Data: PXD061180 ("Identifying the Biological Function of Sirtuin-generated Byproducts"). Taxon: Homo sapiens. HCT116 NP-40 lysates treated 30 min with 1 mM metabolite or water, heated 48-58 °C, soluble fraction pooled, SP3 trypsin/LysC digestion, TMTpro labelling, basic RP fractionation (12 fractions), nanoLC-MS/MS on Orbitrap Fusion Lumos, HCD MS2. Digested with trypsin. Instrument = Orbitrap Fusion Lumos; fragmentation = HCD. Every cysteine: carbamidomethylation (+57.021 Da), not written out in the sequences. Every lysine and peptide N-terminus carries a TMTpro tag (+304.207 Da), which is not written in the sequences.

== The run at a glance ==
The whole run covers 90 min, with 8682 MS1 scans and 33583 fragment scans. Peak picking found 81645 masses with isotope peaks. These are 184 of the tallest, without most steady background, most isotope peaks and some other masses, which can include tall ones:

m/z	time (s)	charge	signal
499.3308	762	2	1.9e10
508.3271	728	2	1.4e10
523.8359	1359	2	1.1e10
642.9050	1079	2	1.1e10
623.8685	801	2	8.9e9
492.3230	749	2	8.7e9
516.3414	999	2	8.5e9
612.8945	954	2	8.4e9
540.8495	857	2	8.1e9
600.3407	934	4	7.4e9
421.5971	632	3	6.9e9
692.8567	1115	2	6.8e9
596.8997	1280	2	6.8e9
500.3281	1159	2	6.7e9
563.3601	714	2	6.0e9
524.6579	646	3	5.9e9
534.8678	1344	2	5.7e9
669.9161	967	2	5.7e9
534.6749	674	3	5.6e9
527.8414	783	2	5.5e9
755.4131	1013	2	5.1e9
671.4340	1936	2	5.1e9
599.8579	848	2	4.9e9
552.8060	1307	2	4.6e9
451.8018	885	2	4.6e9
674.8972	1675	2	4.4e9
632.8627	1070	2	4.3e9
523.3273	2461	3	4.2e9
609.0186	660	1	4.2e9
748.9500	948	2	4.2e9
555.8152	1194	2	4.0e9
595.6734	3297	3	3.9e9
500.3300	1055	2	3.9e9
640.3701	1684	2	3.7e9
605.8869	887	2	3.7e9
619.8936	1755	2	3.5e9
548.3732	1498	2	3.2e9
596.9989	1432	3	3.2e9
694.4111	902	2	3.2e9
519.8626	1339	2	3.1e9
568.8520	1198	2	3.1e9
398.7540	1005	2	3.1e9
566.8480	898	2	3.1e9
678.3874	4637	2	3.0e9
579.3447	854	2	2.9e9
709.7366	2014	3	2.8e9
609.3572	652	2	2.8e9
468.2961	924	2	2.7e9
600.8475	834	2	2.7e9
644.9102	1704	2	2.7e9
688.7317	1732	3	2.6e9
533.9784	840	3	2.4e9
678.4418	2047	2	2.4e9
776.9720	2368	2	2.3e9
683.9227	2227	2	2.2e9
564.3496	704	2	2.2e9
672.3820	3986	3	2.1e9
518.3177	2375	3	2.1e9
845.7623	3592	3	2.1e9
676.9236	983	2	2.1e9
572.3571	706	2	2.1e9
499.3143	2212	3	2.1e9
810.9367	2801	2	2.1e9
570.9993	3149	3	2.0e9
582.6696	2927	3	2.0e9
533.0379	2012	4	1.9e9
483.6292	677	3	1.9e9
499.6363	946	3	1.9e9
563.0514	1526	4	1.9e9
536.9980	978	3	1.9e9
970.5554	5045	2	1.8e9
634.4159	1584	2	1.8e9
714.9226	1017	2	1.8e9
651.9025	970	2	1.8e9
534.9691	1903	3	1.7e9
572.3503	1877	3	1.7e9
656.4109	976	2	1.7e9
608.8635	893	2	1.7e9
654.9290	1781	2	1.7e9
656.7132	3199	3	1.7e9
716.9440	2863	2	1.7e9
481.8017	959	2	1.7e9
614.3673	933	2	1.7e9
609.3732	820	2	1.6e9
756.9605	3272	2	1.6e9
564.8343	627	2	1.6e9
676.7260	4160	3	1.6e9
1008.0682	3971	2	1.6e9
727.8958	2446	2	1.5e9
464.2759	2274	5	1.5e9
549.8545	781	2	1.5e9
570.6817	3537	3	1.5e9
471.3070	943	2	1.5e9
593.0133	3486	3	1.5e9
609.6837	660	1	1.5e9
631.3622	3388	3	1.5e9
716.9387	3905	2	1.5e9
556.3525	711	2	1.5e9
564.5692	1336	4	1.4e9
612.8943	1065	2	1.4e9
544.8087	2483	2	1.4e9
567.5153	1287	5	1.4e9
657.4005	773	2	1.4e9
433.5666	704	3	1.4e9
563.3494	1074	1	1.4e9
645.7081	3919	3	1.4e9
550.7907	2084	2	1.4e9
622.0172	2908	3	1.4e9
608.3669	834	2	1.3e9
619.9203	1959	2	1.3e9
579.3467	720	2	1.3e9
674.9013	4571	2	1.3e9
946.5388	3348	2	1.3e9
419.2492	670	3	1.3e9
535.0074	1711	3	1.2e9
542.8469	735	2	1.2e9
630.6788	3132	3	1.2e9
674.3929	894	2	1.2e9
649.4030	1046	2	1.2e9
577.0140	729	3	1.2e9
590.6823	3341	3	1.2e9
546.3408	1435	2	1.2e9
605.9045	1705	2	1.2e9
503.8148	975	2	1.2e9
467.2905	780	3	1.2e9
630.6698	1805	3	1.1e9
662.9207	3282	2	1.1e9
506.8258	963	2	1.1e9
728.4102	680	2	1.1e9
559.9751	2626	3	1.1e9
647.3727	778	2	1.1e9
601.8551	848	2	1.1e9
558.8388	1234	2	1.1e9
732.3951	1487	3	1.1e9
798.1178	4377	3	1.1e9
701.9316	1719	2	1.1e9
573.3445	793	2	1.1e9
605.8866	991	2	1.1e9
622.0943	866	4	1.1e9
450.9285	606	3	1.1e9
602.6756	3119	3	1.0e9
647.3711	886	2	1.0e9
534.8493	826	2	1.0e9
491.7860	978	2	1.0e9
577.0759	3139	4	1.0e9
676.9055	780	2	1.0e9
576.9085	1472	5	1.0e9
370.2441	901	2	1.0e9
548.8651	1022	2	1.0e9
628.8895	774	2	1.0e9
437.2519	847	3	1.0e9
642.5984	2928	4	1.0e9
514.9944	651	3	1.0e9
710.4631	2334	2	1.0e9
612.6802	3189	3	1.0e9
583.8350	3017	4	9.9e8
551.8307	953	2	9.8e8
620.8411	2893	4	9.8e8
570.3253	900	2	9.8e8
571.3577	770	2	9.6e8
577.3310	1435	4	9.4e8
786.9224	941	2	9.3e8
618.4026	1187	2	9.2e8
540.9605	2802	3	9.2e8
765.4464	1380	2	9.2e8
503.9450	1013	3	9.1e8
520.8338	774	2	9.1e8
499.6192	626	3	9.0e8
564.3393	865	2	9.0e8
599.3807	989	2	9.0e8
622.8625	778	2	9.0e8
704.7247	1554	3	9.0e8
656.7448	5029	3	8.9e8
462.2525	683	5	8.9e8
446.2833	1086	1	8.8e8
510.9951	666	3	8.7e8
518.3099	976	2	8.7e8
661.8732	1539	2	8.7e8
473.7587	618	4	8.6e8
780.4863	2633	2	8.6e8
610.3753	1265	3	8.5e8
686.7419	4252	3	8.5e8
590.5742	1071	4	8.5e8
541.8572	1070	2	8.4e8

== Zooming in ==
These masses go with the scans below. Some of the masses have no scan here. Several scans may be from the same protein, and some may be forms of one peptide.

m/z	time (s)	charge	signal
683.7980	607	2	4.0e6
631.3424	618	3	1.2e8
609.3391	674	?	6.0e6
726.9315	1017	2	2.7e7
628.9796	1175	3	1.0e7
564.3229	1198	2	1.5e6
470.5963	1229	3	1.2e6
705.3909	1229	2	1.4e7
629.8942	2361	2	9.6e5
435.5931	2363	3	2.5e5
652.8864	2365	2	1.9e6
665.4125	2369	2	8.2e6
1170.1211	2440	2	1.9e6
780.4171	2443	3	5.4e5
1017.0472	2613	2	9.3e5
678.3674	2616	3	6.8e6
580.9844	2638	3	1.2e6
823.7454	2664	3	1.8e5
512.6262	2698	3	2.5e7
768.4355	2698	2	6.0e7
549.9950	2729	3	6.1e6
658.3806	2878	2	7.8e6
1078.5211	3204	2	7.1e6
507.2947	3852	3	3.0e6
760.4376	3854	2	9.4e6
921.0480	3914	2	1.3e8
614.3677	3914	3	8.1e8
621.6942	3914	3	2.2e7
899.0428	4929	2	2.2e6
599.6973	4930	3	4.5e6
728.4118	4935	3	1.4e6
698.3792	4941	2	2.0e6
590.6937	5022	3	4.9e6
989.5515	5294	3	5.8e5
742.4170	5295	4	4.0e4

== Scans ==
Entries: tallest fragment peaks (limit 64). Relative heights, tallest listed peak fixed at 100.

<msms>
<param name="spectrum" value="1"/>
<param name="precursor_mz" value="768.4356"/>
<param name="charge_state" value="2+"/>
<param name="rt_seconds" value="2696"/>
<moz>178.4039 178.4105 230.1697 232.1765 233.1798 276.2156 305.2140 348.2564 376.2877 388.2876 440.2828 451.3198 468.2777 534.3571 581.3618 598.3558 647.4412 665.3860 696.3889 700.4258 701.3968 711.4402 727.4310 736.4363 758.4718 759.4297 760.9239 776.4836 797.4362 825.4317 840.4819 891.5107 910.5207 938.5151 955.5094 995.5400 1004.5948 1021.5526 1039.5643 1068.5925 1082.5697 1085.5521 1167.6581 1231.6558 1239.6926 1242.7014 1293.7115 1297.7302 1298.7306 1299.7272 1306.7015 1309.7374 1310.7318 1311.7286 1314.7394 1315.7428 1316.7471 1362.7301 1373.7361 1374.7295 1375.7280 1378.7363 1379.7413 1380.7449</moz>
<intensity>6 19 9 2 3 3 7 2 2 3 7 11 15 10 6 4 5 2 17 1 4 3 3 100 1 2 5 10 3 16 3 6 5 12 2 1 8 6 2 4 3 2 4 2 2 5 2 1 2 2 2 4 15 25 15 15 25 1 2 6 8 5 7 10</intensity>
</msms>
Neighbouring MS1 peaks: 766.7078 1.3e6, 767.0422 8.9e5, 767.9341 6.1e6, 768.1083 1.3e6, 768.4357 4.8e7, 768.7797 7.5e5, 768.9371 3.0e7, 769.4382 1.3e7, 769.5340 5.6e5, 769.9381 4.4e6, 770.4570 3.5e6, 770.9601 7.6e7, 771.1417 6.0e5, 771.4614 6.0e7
Interpretation: YLDELM[Oxidation]K, high, 99%
Marked peaks: cleaved tag (305.2140), a1 (440.2828), y1 (451.3198), b1 (468.2777), y2-CH4SO (534.3571), b2 (581.3618), y2 (598.3558), y3-CH4SO (647.4412), b3 (696.3889), y3 (711.4402), prec-CH4SO(2+) (736.4363), prec-H2O(2+) (759.4297), y4-CH4SO (776.4836), a4 (797.4362), b4 (825.4317), y4 (840.4819), y5-CH4SO (891.5107), a5 (910.5207), b5 (938.5151), y5 (955.5094), y6-CH4SO (1004.5948), b6-CH4SO (1021.5526), y6 (1068.5925), b6 (1085.5521)

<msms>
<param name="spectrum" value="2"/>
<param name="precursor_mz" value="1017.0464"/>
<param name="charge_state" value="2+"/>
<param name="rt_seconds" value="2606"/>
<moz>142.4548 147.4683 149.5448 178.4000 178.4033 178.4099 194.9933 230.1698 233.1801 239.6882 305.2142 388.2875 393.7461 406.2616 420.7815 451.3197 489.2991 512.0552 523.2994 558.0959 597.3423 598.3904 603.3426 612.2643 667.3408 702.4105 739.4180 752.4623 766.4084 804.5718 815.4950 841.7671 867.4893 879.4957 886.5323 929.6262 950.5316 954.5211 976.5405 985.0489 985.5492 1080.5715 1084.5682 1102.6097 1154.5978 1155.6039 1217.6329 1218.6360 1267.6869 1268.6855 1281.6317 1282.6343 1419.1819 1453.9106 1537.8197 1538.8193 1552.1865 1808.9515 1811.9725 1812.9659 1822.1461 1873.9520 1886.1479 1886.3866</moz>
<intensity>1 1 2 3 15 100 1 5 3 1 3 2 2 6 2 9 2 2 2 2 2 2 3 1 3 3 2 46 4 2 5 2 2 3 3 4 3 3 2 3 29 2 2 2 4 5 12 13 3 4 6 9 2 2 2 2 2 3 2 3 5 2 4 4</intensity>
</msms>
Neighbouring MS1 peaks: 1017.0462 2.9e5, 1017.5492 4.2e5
Interpretation: TM[Oxidation]NVLAESDPGFK, high, 99%
Marked peaks: cleaved tag (305.2142), b1 (406.2616), y1 (451.3197), b2-CH4SO (489.2991), y2 (598.3904), b3-CH4SO (603.3426), b3 (667.3408), b4-CH4SO (702.4105), y4 (752.4623), b4 (766.4084), b5-CH4SO (815.4950), y5 (867.4893), b5 (879.4957), b6-CH4SO (886.5323), b6 (950.5316), y6 (954.5211), prec-CH4SO(2+) (985.0489), b8-CH4SO (1102.6097), y8 (1154.5978), y8+i (1155.6039), b9-CH4SO (1217.6329), b9-CH4SO+i (1218.6360), y9 (1267.6869), y9+i (1268.6855), b9 (1281.6317), b9+i (1282.6343)

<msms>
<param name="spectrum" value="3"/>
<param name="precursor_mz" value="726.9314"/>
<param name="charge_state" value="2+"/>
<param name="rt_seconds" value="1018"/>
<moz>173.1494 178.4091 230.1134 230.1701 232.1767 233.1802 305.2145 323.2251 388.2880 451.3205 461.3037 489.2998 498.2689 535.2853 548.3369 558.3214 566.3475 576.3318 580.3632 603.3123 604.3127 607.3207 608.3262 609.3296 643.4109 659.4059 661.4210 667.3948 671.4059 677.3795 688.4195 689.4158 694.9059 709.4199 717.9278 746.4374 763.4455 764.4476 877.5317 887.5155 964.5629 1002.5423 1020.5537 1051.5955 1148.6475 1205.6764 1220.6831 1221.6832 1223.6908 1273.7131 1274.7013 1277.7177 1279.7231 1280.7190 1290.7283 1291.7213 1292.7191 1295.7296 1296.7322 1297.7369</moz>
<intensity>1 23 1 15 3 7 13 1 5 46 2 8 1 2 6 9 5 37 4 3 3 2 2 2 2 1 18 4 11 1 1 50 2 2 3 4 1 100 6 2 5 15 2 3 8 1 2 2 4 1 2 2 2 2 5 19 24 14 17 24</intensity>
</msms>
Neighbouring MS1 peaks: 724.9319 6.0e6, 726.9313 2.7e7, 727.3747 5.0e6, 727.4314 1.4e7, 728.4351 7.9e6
Interpretation: PSSIPTDK, high, 99%
Marked peaks: cleaved tag (305.2145), y1 (451.3205), a2 (461.3037), b2 (489.2998), a3 (548.3369), b3-H2O (558.3214), y2 (566.3475), b3 (576.3318), a4 (661.4210), y3 (667.3948), b4-H2O (671.4059), b4 (689.4158), prec-H2O(2+) (717.9278), y4-H2O (746.4374), y4 (764.4476), y5 (877.5317), b6 (887.5155), y6 (964.5629), b7 (1002.5423), y7 (1051.5955)

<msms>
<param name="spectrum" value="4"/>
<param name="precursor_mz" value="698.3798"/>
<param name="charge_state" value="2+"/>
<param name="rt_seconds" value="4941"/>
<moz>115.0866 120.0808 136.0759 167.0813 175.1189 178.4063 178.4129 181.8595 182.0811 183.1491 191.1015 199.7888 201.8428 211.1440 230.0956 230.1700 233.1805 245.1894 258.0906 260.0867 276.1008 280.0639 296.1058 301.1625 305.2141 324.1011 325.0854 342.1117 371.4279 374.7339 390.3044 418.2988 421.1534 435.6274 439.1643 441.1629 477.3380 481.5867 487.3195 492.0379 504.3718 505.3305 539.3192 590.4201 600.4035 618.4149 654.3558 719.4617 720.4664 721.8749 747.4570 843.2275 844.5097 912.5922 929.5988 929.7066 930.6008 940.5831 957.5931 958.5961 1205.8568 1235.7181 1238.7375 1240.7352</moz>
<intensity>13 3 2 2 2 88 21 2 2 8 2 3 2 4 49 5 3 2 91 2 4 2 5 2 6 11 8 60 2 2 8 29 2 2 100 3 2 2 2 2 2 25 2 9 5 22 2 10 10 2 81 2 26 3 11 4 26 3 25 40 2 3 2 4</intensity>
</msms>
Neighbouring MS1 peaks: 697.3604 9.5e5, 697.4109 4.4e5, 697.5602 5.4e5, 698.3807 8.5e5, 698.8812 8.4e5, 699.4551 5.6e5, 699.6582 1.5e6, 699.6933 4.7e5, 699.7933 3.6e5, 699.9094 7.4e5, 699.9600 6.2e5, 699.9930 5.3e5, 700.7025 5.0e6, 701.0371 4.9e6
Interpretation: LSLEPLPCY, high, 99%
Marked peaks: imm Y (136.0759), y1 (182.0811), int(PL-CO) (183.1491), int(PL) (211.1440), int(PC-CO) (230.0956), int(PC) (258.0906), cleaved tag (305.2141), y2-H2O (324.1011), y2 (342.1117), a1 (390.3044), b1 (418.2988), y3-H2O (421.1534), y3 (439.1643), a2 (477.3380), b2-H2O (487.3195), b2 (505.3305), a3 (590.4201), b3-H2O (600.4035), b3 (618.4149), a4 (719.4617), b4 (747.4570), b5 (844.5097), a6 (929.5988), b6 (957.5931)

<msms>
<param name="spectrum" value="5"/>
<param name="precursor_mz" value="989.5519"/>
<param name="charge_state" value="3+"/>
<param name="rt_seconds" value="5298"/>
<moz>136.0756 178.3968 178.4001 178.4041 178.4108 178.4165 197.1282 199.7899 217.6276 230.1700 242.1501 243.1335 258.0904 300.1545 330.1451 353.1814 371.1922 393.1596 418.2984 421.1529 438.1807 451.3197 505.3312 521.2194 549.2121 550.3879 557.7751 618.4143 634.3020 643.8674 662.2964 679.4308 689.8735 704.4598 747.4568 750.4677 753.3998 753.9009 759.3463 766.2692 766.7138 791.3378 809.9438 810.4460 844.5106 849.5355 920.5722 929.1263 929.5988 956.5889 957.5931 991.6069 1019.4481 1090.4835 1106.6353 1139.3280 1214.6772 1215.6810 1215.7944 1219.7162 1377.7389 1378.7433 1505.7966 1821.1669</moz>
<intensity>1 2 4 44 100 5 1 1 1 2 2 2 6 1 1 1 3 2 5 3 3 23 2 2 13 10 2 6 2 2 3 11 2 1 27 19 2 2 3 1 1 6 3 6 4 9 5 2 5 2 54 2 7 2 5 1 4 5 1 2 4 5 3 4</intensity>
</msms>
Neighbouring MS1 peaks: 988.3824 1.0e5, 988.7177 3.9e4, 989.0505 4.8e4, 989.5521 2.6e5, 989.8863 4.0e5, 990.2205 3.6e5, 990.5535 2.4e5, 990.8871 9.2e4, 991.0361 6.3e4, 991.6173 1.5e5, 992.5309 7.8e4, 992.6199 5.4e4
Compared with scan 4, this peptide measures about 1570.89 Da heavier. The peaks in common include that scan's b1, b2, b3, b4, b5 and b6.
Interpretation: LSLEPLPCYQLELDAAVAEVK, high, 99%
Marked peaks: imm Y (136.0756), int(QL) (242.1501), int(LE) (243.1335), int(PC) (258.0904), int(LDA) (300.1545), int(QLE-H2O) (353.1814), int(QLE) (371.1922), b1 (418.2984), int(PCY) (421.1529), y1 (451.3197), b2 (505.3312), int(PCYQ) (549.2121), y2 (550.3879), b3 (618.4143), int(PCYQL) (662.2964), y3 (679.4308), b4 (747.4568), y4 (750.4677), int(PLPCYQ) (759.3463), int(PCYQLE) (791.3378), b5 (844.5106), y5 (849.5355), y6 (920.5722), a6 (929.5988), b6 (957.5931), y7 (991.6069), y8 (1106.6353), b8 (1214.6772), b8+i (1215.6810), y9 (1219.7162), b9 (1377.7389), b9+i (1378.7433), b10 (1505.7966)

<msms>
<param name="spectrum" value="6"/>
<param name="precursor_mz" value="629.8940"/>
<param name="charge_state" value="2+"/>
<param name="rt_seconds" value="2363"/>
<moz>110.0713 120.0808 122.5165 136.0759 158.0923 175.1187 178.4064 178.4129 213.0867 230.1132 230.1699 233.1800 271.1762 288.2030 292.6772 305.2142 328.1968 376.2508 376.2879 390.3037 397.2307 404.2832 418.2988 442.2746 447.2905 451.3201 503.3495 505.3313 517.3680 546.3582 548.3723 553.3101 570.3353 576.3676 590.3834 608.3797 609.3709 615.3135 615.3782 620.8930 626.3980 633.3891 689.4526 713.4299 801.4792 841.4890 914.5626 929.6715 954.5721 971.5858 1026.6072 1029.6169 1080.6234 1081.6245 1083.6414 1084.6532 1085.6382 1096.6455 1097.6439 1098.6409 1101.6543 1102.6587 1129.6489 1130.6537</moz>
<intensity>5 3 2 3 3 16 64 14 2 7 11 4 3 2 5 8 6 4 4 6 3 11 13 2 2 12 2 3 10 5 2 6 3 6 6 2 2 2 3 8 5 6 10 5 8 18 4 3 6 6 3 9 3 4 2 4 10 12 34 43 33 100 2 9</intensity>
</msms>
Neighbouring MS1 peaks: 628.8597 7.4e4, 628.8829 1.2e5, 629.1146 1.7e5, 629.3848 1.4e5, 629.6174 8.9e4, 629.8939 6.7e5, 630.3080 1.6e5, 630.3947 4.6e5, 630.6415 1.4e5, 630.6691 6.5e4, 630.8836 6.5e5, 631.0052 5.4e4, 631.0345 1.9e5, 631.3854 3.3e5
Interpretation: LQSPALGLR, high, 99%
Marked peaks: y1-NH3 (158.0923), y1 (175.1187), y2-NH3 (271.1762), y2 (288.2030), cleaved tag (305.2142), y3-NH3 (328.1968), a1 (390.3037), b1 (418.2988), b2 (546.3582), y6-NH3 (609.3709), b3-H2O (615.3782), prec-H2O(2+) (620.8930), y6 (626.3980), b3 (633.3891), y7 (713.4299), b5 (801.4792), y8 (841.4890), b6 (914.5626), b7 (971.5858)

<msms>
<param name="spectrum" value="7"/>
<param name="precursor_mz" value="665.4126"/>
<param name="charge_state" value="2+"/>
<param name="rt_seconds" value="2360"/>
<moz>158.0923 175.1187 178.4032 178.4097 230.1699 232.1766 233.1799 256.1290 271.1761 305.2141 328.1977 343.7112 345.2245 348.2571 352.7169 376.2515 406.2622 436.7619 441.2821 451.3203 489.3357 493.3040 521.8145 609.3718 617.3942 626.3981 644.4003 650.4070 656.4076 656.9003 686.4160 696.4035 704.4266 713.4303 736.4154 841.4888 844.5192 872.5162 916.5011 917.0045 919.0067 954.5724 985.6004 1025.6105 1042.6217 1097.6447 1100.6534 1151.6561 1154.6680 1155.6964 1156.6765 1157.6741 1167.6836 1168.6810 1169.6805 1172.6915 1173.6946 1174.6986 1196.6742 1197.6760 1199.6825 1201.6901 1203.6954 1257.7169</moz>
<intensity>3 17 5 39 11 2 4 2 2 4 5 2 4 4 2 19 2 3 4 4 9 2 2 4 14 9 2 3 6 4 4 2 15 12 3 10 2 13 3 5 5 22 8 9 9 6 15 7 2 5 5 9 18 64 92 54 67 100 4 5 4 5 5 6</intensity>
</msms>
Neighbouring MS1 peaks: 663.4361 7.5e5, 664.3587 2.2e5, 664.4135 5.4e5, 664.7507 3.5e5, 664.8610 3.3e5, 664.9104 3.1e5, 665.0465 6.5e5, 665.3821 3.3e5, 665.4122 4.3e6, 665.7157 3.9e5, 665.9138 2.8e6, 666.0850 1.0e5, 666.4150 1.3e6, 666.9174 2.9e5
Relative to scan 6, the neutral mass is about 71.04 Da heavier. Recurring here: scan 6's y1, y6, y7 and y8. Moved by the same mass: that scan's b1 to 489.3357 (b2 here), b2 to 617.3942 (b3 here), b3 to 704.4266 (b4 here), b5 to 872.5162 (b6 here), b6 to 985.6004 (b7 here).
Interpretation: ALQSPALGLR, high, 99%
Marked peaks: y1-NH3 (158.0923), y1 (175.1187), int(SPA) (256.1290), y2-NH3 (271.1761), cleaved tag (305.2141), y3-NH3 (328.1977), y3 (345.2245), a1 (348.2571), b1 (376.2515), y4-NH3 (441.2821), b2 (489.3357), y6-NH3 (609.3718), b3 (617.3942), y6 (626.3981), prec-H2O(2+) (656.4076), prec-NH3(2+) (656.9003), b4-H2O (686.4160), y7-NH3 (696.4035), b4 (704.4266), y7 (713.4303), y8 (841.4888), a6 (844.5192), b6 (872.5162), y9 (954.5724), b7 (985.6004), b8 (1042.6217), b9 (1155.6964)

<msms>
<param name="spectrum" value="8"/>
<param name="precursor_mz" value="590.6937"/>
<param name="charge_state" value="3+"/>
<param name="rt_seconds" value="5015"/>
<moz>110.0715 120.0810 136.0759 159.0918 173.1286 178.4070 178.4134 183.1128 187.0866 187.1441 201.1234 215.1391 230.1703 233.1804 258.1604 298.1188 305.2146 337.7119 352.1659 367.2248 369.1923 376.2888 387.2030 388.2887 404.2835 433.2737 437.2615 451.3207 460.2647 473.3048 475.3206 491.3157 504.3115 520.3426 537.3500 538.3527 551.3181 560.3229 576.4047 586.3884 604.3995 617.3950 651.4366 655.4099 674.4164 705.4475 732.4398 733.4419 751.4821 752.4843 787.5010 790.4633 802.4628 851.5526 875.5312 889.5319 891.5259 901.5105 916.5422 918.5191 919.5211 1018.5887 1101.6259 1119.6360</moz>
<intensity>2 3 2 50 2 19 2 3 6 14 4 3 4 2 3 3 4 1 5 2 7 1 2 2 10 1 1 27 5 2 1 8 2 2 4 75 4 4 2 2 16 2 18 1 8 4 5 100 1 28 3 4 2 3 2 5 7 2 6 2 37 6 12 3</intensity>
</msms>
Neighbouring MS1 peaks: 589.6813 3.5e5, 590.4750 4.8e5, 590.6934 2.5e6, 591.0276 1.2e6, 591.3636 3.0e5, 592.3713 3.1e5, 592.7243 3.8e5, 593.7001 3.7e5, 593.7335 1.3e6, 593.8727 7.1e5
Interpretation: VSLEWVTISK, high, 99%
Marked peaks: imm W (159.0918), int(SL-CO) (173.1286), int(SL-H2O) (183.1128), int(TI-CO) (187.1441), int(SL) (201.1234), int(TI) (215.1391), cleaved tag (305.2146), int(WVT-H2O) (369.1923), a1 (376.2888), int(WVT) (387.2030), b1 (404.2835), y1 (451.3207), b2-H2O (473.3048), b2 (491.3157), y2-H2O (520.3426), y2 (538.3527), a3 (576.4047), b3-H2O (586.3884), b3 (604.3995), y3 (651.4366), a4 (705.4475), b4 (733.4419), y4 (752.4843), y5 (851.5526), a5 (891.5259), b5-H2O (901.5105), b5 (919.5211), b6 (1018.5887), b7-H2O (1101.6259), b7 (1119.6360)

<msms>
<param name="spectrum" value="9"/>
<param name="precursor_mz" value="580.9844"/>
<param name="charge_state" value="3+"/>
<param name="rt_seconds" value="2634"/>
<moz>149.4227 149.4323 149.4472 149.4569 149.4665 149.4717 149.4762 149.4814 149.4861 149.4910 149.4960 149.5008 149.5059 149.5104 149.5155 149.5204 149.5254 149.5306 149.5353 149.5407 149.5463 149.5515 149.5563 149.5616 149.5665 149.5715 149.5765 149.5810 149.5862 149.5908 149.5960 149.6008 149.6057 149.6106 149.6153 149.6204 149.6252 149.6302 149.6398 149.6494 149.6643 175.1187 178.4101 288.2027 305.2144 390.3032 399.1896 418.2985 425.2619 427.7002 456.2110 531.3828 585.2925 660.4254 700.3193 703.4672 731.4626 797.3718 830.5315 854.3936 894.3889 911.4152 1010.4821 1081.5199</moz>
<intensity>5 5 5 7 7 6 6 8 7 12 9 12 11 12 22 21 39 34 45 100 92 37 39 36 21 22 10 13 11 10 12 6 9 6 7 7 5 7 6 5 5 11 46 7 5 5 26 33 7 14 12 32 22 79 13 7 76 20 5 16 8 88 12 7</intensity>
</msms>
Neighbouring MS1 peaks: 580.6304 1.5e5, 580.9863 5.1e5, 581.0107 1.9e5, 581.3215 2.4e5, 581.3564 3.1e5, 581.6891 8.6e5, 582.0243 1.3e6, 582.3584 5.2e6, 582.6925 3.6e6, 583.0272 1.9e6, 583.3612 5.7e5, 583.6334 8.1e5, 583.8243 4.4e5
Interpretation: LLEAVGGPDCHLR, high, 99%
Marked peaks: y1 (175.1187), y2 (288.2027), cleaved tag (305.2144), a1 (390.3032), y6(2+) (399.1896), b1 (418.2985), y3 (425.2619), y7(2+) (427.7002), y8(2+) (456.2110), b2 (531.3828), y4 (585.2925), b3 (660.4254), y5 (700.3193), a4 (703.4672), b4 (731.4626), y6 (797.3718), b5 (830.5315), y7 (854.3936), y8-NH3 (894.3889), y8 (911.4152), y9 (1010.4821), y10 (1081.5199)

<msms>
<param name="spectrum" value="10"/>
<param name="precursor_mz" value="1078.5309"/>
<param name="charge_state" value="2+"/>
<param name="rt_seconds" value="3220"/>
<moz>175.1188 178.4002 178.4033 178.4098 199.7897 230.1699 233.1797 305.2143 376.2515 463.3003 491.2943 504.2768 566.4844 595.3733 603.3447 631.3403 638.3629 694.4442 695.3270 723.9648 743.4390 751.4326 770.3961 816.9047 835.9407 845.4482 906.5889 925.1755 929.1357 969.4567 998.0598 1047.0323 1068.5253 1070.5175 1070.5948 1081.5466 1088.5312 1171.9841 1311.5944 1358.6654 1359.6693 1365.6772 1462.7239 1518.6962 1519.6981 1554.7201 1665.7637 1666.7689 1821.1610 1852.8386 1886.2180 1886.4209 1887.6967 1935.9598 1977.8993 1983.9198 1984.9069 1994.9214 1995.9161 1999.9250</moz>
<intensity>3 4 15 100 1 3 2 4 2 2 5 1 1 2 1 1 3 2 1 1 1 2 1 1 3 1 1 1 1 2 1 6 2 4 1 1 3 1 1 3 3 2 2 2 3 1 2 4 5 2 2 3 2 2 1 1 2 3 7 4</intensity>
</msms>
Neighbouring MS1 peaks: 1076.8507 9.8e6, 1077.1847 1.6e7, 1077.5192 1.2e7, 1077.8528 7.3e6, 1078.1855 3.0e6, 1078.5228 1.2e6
Interpretation: WFCGNVNEQNVLSER, high, 99%
Marked peaks: y1 (175.1188), cleaved tag (305.2143), a1 (463.3003), b1 (491.2943), y4 (504.2768), y5 (603.3447), b2 (638.3629), a3 (770.3961), y7 (845.4482), b5 (969.4567), b6 (1068.5253), y9-H2O (1070.5175), y9 (1088.5312), y12 (1358.6654), y12+i (1359.6693), y13 (1518.6962), y13+i (1519.6981), y14 (1665.7637), y14+i (1666.7689)

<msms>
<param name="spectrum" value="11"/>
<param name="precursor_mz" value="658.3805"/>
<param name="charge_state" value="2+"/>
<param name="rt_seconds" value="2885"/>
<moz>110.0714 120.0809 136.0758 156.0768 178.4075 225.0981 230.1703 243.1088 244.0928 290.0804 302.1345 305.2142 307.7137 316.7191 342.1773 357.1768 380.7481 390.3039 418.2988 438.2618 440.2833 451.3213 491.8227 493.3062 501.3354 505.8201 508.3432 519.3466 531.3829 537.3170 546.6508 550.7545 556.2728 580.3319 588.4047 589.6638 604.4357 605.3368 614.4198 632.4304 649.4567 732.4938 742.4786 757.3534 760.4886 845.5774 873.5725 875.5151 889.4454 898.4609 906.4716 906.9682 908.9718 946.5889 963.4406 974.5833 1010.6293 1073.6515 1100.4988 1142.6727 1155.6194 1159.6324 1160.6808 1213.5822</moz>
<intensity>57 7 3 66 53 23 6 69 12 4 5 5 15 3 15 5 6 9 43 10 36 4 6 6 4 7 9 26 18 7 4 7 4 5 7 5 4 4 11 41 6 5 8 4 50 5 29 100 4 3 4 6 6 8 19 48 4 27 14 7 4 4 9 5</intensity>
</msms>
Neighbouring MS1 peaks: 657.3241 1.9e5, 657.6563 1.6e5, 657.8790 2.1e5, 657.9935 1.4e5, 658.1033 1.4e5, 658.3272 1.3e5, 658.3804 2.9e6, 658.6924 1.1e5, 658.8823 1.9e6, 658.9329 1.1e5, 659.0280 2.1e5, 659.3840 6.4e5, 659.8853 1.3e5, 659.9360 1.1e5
Interpretation: ITLQDVVSH, high, 99%
Marked peaks: imm H (110.0714), y1 (156.0768), y2-H2O (225.0981), y2 (243.1088), int(QD) (244.0928), cleaved tag (305.2142), y3 (342.1773), int(LQD) (357.1768), a1 (390.3039), b1 (418.2988), b2-H2O (501.3354), b2 (519.3466), y5 (556.2728), a3 (604.4357), b3-H2O (614.4198), b3 (632.4304), a4 (732.4938), b4-H2O (742.4786), b4 (760.4886), b5 (875.5151), y8 (898.4609), a6 (946.5889), b6 (974.5833), b7 (1073.6515), b8-H2O (1142.6727), b8 (1160.6808)

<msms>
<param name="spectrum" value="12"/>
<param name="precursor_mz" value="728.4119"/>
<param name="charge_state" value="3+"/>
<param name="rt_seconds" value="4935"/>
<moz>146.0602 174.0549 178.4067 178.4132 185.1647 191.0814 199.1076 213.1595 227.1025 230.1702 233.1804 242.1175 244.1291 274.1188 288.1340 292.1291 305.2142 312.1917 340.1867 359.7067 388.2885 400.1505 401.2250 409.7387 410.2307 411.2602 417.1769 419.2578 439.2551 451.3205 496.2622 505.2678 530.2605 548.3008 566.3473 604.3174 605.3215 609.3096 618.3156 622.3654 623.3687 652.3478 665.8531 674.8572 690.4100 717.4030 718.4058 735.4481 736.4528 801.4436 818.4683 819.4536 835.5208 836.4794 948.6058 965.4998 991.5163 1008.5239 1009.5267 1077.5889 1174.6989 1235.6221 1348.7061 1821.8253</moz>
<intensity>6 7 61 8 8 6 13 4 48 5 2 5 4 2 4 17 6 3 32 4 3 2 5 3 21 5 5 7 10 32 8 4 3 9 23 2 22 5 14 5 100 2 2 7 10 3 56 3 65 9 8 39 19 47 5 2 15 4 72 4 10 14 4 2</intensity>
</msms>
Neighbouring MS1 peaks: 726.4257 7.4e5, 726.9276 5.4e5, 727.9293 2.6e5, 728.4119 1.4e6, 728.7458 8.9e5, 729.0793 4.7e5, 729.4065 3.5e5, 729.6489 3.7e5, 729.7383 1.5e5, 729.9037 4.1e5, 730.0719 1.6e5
Interpretation: NEGLTW[Trp->Kynurenin]PELVIGDK, fairly high, 90%
Marked peaks: int(LV-CO) (185.1647), int(PE-CO) (199.1076), int(LV) (213.1595), int(PE) (227.1025), int(TW[Trp->Kynurenin]-H2O) (274.1188), int(W[Trp->Kynurenin]P) (288.1340), int(TW[Trp->Kynurenin]) (292.1291), cleaved tag (305.2142), y3(2+) (312.1917), int(PEL) (340.1867), int(W[Trp->Kynurenin]PE) (417.1769), b1 (419.2578), int(PELV) (439.2551), y1 (451.3205), int(W[Trp->Kynurenin]PEL) (530.2605), b2 (548.3008), y2 (566.3473), b3 (605.3215), y3 (623.3687), a4 (690.4100), b4 (718.4058), y4 (736.4528), b5-H2O (801.4436), y12(2+) (818.4683), b5 (819.4536), y5 (835.5208), y6 (948.6058), b6-H2O (991.5163), b6 (1009.5267), y8 (1174.6989), b8 (1235.6221), b9 (1348.7061)

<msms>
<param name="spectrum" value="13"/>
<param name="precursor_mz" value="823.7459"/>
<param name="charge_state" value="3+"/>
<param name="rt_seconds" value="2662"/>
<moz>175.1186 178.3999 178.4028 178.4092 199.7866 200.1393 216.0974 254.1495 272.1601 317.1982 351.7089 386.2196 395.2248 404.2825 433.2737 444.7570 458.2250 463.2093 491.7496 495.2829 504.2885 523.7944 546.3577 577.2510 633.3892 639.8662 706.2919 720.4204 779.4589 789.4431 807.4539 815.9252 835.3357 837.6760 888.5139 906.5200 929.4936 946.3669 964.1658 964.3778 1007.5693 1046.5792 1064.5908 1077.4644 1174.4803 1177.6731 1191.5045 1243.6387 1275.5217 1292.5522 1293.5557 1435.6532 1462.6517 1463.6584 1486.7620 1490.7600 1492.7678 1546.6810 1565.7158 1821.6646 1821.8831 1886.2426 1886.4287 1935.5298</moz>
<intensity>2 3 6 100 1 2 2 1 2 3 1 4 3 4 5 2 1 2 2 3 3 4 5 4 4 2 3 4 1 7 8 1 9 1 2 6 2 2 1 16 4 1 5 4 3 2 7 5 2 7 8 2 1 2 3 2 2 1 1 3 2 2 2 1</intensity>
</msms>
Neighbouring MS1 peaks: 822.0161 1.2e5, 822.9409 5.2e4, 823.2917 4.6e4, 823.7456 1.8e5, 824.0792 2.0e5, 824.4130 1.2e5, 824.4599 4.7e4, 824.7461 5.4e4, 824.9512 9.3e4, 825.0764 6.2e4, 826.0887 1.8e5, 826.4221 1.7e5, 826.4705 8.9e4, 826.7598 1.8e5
Interpretation: QLSSSVTGLTNIEEENCQR, high, 99%
Marked peaks: y1 (175.1186), int(TGL-H2O) (254.1495), int(TGL) (272.1601), b1 (433.2737), int(TNIE) (458.2250), y3 (463.2093), b2 (546.3577), y4 (577.2510), b3 (633.3892), y5 (706.2919), b4 (720.4204), a5 (779.4589), b5-H2O (789.4431), b5 (807.4539), y6 (835.3357), b6-H2O (888.5139), b6 (906.5200), y7-H2O (946.3669), y7 (964.3778), b7 (1007.5693), b8-H2O (1046.5792), b8 (1064.5908), y8 (1077.4644), y9-NH3 (1174.4803), b9 (1177.6731), y9 (1191.5045), y10-NH3 (1275.5217), y10 (1292.5522), y10+i (1293.5557), y12 (1462.6517), y12+i (1463.6584), y13-NH3 (1546.6810)

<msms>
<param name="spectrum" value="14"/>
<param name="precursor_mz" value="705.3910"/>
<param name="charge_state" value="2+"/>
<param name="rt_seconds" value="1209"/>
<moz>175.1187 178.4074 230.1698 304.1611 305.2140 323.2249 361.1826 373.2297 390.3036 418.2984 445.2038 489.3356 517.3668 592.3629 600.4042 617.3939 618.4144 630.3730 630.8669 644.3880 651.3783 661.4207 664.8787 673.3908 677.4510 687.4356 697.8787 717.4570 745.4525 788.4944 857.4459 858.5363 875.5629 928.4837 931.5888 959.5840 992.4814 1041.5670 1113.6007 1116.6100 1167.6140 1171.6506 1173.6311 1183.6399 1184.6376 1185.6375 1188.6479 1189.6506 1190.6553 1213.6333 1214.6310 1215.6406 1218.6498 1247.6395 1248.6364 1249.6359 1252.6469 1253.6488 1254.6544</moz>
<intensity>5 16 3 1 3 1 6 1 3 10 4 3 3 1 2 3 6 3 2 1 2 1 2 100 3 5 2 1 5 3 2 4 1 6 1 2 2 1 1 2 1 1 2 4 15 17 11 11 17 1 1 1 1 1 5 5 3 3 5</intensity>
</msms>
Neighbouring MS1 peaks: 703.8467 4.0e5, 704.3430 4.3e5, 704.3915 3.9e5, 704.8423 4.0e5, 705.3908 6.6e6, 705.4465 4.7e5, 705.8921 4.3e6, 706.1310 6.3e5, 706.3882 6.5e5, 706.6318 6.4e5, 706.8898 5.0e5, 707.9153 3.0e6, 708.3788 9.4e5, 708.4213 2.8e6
Interpretation: LAQQLTM[Oxidation]ER, fairly high, 90%
Marked peaks: y1 (175.1187), y2 (304.1611), cleaved tag (305.2140), a1 (390.3036), b1 (418.2984), b2 (489.3356), b3 (617.3939), prec-CH4SO(2+) (673.3908), a4 (717.4570), b4 (745.4525), y7-CH4SO (857.4459), b5 (858.5363), y8-CH4SO (928.4837), a6 (931.5888), b6 (959.5840), y8 (992.4814)

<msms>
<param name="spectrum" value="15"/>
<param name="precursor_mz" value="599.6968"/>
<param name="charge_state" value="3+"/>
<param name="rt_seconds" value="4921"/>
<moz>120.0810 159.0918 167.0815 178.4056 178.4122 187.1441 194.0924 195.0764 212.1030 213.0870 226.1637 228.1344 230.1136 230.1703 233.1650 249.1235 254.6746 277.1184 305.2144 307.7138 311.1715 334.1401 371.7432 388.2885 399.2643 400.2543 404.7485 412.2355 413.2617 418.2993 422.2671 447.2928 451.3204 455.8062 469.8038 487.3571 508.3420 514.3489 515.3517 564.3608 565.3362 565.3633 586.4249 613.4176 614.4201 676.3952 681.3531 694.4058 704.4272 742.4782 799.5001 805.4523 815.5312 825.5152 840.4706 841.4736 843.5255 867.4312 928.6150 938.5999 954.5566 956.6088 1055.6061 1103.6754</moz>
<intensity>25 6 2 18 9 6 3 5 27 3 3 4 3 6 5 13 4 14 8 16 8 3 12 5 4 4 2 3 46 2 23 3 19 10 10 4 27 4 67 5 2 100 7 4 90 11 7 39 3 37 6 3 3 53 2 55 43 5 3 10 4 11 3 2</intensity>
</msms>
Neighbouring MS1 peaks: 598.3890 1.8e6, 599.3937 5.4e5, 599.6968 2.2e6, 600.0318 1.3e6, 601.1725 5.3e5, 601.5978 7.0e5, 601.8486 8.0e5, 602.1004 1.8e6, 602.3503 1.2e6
Interpretation: PLVQTIFEGGK, high, 99%
Marked peaks: imm F (120.0810), int(QT-H2O) (212.1030), y1(2+) (226.1637), int(VQ) (228.1344), int(QT) (230.1136), int(FE-CO) (249.1235), y2(2+) (254.6746), int(FE) (277.1184), cleaved tag (305.2144), int(FEG) (334.1401), y5-H2O(2+) (412.2355), y1 (451.3204), a2 (487.3571), y2 (508.3420), b2 (515.3517), y3 (565.3633), a3 (586.4249), b3 (614.4201), y4-H2O (676.3952), y4 (694.4058), b4 (742.4782), a5 (815.5312), b5-H2O (825.5152), y5 (841.4736), b5 (843.5255), a6 (928.6150), b6-H2O (938.5999), y6 (954.5566), b6 (956.6088), y7 (1055.6061), b7 (1103.6754)

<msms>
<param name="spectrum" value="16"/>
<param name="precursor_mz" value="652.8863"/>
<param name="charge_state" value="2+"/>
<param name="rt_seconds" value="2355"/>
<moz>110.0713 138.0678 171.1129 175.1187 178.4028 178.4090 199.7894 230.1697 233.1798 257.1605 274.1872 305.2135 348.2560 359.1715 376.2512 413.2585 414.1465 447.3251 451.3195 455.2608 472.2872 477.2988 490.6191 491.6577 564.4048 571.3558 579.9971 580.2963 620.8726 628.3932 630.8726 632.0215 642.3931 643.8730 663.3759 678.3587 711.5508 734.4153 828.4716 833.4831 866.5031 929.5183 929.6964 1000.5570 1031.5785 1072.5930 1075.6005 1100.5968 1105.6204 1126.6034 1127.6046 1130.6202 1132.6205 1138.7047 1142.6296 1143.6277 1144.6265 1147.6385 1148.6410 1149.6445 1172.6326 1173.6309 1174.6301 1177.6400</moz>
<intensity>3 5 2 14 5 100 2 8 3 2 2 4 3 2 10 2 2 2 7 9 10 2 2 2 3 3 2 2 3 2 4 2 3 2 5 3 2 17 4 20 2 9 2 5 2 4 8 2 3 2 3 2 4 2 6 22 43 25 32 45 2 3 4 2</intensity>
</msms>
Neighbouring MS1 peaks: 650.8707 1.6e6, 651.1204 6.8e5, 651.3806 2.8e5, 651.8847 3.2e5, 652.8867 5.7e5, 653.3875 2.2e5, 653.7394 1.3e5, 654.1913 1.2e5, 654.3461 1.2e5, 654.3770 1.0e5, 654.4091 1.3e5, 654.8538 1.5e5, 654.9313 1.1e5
Interpretation: ATWAVPTVR, high, 99%
Marked peaks: y1 (175.1187), y2-NH3 (257.1605), y2 (274.1872), cleaved tag (305.2135), a1 (348.2560), int(TWA) (359.1715), b1 (376.2512), y4-NH3 (455.2608), y4 (472.2872), b2 (477.2988), y5 (571.3558), y6 (642.3931), b3 (663.3759), b4 (734.4153), y7 (828.4716), b5 (833.4831), y8 (929.5183), b7 (1031.5785)

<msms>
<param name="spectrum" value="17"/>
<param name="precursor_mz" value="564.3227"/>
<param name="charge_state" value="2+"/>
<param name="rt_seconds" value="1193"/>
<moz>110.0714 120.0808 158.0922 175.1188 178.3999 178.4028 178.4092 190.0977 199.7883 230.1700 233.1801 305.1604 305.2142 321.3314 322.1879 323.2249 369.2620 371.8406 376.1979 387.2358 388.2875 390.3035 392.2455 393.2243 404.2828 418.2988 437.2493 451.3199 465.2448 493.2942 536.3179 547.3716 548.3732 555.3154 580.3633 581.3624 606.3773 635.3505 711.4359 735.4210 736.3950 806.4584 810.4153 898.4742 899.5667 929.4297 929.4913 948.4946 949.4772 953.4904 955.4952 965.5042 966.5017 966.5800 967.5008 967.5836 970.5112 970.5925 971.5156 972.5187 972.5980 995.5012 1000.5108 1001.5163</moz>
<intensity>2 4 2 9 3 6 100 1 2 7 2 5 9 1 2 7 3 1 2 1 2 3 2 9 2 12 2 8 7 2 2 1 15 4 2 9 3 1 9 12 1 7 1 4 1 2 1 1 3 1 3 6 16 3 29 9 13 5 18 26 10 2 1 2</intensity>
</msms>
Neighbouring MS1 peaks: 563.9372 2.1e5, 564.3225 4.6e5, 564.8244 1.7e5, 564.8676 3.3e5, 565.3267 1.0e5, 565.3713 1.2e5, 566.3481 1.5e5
Interpretation: STLEAFR, fairly high, 90%
Marked peaks: imm F (120.0808), y1-NH3 (158.0922), y1 (175.1188), y2-NH3 (305.1604), cleaved tag (305.2142), y2 (322.1879), y3-NH3 (376.1979), b1 (392.2455), y3 (393.2243), b2 (493.2942), prec-H2O(2+) (555.3154), b3 (606.3773), y5 (635.3505), b4 (735.4210), y6 (736.3950), b5 (806.4584)

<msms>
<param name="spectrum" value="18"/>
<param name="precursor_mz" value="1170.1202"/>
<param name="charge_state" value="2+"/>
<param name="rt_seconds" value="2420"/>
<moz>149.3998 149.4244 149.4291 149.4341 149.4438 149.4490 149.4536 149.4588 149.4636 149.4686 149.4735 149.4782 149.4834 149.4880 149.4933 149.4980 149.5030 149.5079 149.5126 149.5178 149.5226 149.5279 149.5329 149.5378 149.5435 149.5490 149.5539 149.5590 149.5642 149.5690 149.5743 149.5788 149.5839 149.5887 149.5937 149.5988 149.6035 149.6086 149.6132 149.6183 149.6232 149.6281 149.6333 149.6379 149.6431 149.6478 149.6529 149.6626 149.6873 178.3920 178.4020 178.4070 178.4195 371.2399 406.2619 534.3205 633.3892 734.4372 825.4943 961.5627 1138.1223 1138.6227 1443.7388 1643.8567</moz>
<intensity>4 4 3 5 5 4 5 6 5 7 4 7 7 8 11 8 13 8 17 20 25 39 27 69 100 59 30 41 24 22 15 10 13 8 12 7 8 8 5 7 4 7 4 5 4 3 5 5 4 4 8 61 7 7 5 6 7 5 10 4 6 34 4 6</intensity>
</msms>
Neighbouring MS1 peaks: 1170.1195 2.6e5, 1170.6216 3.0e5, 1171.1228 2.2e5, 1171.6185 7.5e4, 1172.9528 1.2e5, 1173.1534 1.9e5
Interpretation: TQVTVQYM[Oxidation]QDNGAVIPVR, fairly high, 90%
Marked peaks: y3 (371.2399), b1 (406.2619), b2 (534.3205), b3 (633.3892), b4 (734.4372), y8 (825.4943), b6 (961.5627), prec-CH4SO(2+) (1138.1223)

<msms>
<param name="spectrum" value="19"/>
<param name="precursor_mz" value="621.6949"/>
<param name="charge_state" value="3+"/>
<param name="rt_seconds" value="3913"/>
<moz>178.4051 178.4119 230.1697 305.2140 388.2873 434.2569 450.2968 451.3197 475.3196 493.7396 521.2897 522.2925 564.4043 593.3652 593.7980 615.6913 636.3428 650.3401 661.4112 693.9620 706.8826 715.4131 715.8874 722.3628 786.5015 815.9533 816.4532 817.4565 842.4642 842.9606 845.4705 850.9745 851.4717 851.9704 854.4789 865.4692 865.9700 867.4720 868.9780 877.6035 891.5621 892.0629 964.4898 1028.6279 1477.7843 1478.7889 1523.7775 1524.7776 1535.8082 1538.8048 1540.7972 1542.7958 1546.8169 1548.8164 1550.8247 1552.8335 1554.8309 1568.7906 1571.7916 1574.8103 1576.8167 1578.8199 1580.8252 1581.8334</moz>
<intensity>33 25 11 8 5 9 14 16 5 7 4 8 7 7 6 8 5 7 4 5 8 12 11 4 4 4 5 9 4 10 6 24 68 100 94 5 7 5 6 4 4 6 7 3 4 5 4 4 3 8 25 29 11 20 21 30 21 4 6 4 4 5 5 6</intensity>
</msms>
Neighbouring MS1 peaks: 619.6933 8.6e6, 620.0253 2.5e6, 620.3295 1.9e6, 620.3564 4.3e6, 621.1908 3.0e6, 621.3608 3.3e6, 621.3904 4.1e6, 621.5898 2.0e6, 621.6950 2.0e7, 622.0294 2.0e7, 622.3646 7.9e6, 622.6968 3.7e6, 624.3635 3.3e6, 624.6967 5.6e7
Interpretation: no confident match

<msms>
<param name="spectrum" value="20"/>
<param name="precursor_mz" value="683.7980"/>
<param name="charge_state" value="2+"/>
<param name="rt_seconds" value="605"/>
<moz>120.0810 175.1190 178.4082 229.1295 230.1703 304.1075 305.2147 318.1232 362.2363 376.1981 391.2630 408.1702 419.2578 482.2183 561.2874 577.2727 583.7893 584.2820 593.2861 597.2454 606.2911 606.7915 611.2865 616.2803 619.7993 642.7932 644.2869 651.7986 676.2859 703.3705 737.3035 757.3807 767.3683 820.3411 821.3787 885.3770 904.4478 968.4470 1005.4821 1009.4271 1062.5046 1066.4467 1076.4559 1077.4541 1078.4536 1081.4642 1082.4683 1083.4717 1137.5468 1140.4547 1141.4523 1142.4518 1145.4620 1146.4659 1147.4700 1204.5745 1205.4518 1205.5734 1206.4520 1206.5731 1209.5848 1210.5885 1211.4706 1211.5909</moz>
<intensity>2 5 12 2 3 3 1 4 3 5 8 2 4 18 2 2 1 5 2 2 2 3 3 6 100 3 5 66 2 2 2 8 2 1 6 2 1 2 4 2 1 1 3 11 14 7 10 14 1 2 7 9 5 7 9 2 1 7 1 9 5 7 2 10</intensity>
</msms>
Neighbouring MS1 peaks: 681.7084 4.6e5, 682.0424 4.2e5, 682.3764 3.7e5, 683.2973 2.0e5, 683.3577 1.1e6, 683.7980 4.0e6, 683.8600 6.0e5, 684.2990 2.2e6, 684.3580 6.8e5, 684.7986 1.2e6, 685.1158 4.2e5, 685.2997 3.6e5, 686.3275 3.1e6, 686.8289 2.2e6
Interpretation: NM[Oxidation]GM[Oxidation]DFCR, fairly high, 90%
Marked peaks: imm F (120.0810), y1 (175.1190), cleaved tag (305.2147), y2-NH3 (318.1232), a1 (391.2630), b1 (419.2578), y3 (482.2183), y4 (597.2454), b3-NH3 (606.2911), prec-CH4SO(2+) (651.7986), y6-CH4SO (737.3035), b5-CH4SO (821.3787), b5 (885.3770), b6-CH4SO (968.4470)

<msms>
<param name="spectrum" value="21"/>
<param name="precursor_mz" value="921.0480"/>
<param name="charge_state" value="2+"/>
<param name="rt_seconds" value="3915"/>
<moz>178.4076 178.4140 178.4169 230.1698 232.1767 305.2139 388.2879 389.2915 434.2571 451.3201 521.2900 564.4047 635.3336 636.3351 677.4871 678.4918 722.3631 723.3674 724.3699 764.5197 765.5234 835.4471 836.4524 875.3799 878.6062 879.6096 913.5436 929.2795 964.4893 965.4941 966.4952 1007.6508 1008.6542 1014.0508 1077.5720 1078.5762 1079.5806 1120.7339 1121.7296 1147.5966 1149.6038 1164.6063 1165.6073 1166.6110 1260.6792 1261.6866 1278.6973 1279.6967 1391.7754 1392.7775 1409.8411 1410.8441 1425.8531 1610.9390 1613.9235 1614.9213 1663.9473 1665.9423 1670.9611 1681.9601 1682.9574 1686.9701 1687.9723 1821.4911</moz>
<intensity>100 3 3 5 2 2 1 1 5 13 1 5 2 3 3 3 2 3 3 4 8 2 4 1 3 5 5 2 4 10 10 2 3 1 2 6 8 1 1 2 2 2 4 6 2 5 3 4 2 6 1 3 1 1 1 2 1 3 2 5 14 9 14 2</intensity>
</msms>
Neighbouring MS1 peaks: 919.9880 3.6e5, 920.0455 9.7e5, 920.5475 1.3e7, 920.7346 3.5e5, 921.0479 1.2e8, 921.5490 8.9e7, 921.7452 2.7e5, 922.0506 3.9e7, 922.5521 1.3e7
Interpretation: ESNSLEISLIK, fairly high, 90%
Marked peaks: cleaved tag (305.2139), b1 (434.2571), y1 (451.3201), b2 (521.2900), y2 (564.4047), b3 (635.3336), y3 (677.4871), b4 (722.3631), y4 (764.5197), b5 (835.4471), b6 (964.4893), b7 (1077.5720), b8 (1164.6063)

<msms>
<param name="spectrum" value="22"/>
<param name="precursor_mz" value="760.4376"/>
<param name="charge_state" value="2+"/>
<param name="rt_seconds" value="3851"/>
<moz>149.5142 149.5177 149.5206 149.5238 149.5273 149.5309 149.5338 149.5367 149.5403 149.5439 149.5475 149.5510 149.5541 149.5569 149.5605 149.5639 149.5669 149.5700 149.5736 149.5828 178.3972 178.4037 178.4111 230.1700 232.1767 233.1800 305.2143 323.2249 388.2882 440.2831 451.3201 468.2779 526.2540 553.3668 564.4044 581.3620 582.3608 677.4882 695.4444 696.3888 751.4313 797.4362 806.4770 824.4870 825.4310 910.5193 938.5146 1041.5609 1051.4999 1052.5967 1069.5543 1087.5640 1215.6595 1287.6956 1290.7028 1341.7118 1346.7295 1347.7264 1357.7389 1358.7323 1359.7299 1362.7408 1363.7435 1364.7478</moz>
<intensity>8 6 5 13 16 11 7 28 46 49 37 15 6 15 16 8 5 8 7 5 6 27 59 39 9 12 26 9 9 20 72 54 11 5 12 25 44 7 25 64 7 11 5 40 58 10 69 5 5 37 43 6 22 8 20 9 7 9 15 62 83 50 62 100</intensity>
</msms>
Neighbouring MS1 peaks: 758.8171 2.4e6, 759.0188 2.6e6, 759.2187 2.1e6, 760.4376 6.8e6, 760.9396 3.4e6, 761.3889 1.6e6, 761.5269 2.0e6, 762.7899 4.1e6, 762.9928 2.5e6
Against scan 1, the neutral mass is about 16.00 Da lighter. The peaks in common include that scan's b1, b2, b3, b4, b5 and y1. Moved by the same mass: that scan's b6 to 1069.5543, y2 to 582.3608, y3 to 695.4444, y4 to 824.4870, y6 to 1052.5967.
Interpretation: YLDELMK, high, 99%
Marked peaks: cleaved tag (305.2143), a1 (440.2831), y1 (451.3201), b1 (468.2779), a2 (553.3668), b2 (581.3620), y2 (582.3608), y3 (695.4444), b3 (696.3888), prec-H2O(2+) (751.4313), a4 (797.4362), y4-H2O (806.4770), y4 (824.4870), b4 (825.4310), a5 (910.5193), b5 (938.5146), a6 (1041.5609), y6 (1052.5967), b6 (1069.5543)

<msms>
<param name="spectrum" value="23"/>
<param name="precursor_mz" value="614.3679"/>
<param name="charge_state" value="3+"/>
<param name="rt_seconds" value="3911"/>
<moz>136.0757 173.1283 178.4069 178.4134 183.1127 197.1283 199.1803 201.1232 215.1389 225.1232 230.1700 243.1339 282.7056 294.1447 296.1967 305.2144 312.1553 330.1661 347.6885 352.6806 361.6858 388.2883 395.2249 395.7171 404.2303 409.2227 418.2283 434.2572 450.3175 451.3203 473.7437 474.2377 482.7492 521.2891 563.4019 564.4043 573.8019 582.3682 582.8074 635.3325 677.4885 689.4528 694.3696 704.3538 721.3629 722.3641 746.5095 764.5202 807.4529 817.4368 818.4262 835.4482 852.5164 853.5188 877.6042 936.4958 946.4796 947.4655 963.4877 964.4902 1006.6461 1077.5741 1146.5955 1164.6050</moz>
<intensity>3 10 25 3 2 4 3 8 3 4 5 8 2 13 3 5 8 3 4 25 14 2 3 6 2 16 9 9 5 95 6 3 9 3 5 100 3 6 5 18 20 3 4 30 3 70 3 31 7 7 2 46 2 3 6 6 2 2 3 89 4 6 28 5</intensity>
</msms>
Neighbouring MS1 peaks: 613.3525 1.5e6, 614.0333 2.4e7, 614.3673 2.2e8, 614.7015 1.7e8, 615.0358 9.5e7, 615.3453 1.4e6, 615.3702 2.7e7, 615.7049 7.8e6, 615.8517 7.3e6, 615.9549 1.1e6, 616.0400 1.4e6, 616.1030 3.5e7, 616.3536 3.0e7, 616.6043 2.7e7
The same neutral mass as scan 21, in a different charge state and at about the same time. Recurring here: that scan's b5, b6, b7, b8, y1, y2, y3 and y4.
Interpretation: ESNSLEISLIK, high, 99%
Marked peaks: int(SL-CO) (173.1283), int(SL-H2O) (183.1127), int(SL) (201.1232), int(LE-CO) (215.1389), int(LE-H2O) (225.1232), int(LE) (243.1339), y2(2+) (282.7056), cleaved tag (305.2144), int(SLE-H2O) (312.1553), int(SLE) (330.1661), b1 (434.2572), y1 (451.3203), b2 (521.2891), y2 (564.4043), b3 (635.3325), y3 (677.4885), a4 (694.3696), b4-H2O (704.3538), b4 (722.3641), y4-H2O (746.5095), y4 (764.5202), a5 (807.4529), b5-H2O (817.4368), b5-NH3 (818.4262), b5 (835.4482), y5 (877.6042), a6 (936.4958), b6-H2O (946.4796), b6-NH3 (947.4655), b6 (964.4902), y6 (1006.6461), b7 (1077.5741), b8-H2O (1146.5955), b8 (1164.6050)

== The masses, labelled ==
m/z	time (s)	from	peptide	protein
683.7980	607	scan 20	NM[Oxidation]GM[Oxidation]DFCR	PLOD2
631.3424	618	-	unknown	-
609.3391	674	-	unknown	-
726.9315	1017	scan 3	PSSIPTDK	PLOD2
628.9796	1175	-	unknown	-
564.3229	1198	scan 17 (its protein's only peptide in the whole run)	STLEAFR	ZDHHC2 (rests on one peptide)
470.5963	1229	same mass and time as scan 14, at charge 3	LAQQLTM[Oxidation]ER	FAM114A1
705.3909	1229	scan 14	LAQQLTM[Oxidation]ER	FAM114A1
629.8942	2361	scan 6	LQSPALGLR	IQGAP1
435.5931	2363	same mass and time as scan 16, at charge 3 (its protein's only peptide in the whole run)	ATWAVPTVR	BRAT1 (rests on one peptide)
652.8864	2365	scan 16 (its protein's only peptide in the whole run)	ATWAVPTVR	BRAT1 (rests on one peptide)
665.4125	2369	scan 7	ALQSPALGLR	IQGAP1
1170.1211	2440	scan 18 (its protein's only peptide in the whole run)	TQVTVQYM[Oxidation]QDNGAVIPVR	MAT1A (rests on one peptide)
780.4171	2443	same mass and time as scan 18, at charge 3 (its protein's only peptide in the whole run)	TQVTVQYM[Oxidation]QDNGAVIPVR	MAT1A (rests on one peptide)
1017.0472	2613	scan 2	TM[Oxidation]NVLAESDPGFK	FAM114A1
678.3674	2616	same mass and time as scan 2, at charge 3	TM[Oxidation]NVLAESDPGFK	FAM114A1
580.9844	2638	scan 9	LLEAVGGPDCHLR	SCFD2
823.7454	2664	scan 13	QLSSSVTGLTNIEEENCQR	IQGAP1
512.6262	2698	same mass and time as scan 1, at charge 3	YLDELM[Oxidation]K	IQGAP1
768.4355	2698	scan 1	YLDELM[Oxidation]K	IQGAP1
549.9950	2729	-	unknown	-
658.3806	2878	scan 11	ITLQDVVSH	IQGAP1
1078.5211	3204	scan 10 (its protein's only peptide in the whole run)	WFCGNVNEQNVLSER	HAUS3 (rests on one peptide)
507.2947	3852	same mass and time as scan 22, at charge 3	YLDELMK	IQGAP1
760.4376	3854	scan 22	YLDELMK	IQGAP1
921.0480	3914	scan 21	ESNSLEISLIK	NUDCD1
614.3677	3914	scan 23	ESNSLEISLIK	NUDCD1
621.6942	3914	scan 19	unknown	-
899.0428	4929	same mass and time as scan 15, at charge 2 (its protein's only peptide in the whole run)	PLVQTIFEGGK	KIF2C (rests on one peptide)
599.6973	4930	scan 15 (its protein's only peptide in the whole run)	PLVQTIFEGGK	KIF2C (rests on one peptide)
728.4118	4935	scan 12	NEGLTW[Trp->Kynurenin]PELVIGDK	NUDCD1
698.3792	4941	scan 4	LSLEPLPCY	NUDCD1
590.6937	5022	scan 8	VSLEWVTISK	NUDCD1
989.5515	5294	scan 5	LSLEPLPCYQLELDAAVAEVK	NUDCD1
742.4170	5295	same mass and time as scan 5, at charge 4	LSLEPLPCYQLELDAAVAEVK	NUDCD1

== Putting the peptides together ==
- Scans 1, 6, 7, 11, 13 and 22: 5 peptides of Ras GTPase-activating-like protein IQGAP1 (IQGAP1, P46940). These scans cover residues 327-336, 478-503 and 925-933 of its 1657 residues.
- Scans 2 and 14: 2 peptides of Protein NOXP20 (FAM114A1, Q8IWE2). These scans cover residues 238-250 and 277-285 of its 563 residues.
- Scans 3 and 20: 2 peptides of Procollagen-lysine,2-oxoglutarate 5-dioxygenase 2 (PLOD2, O00469). These scans cover residues 31-38 and 373-380 of its 737 residues.
- Scans 4, 5, 8, 12, 21 and 23: 5 peptides of NudC domain-containing protein 1 (NUDCD1, Q96RS6). These scans cover residues 25-45, 201-210, 340-350 and 352-365 of its 583 residues.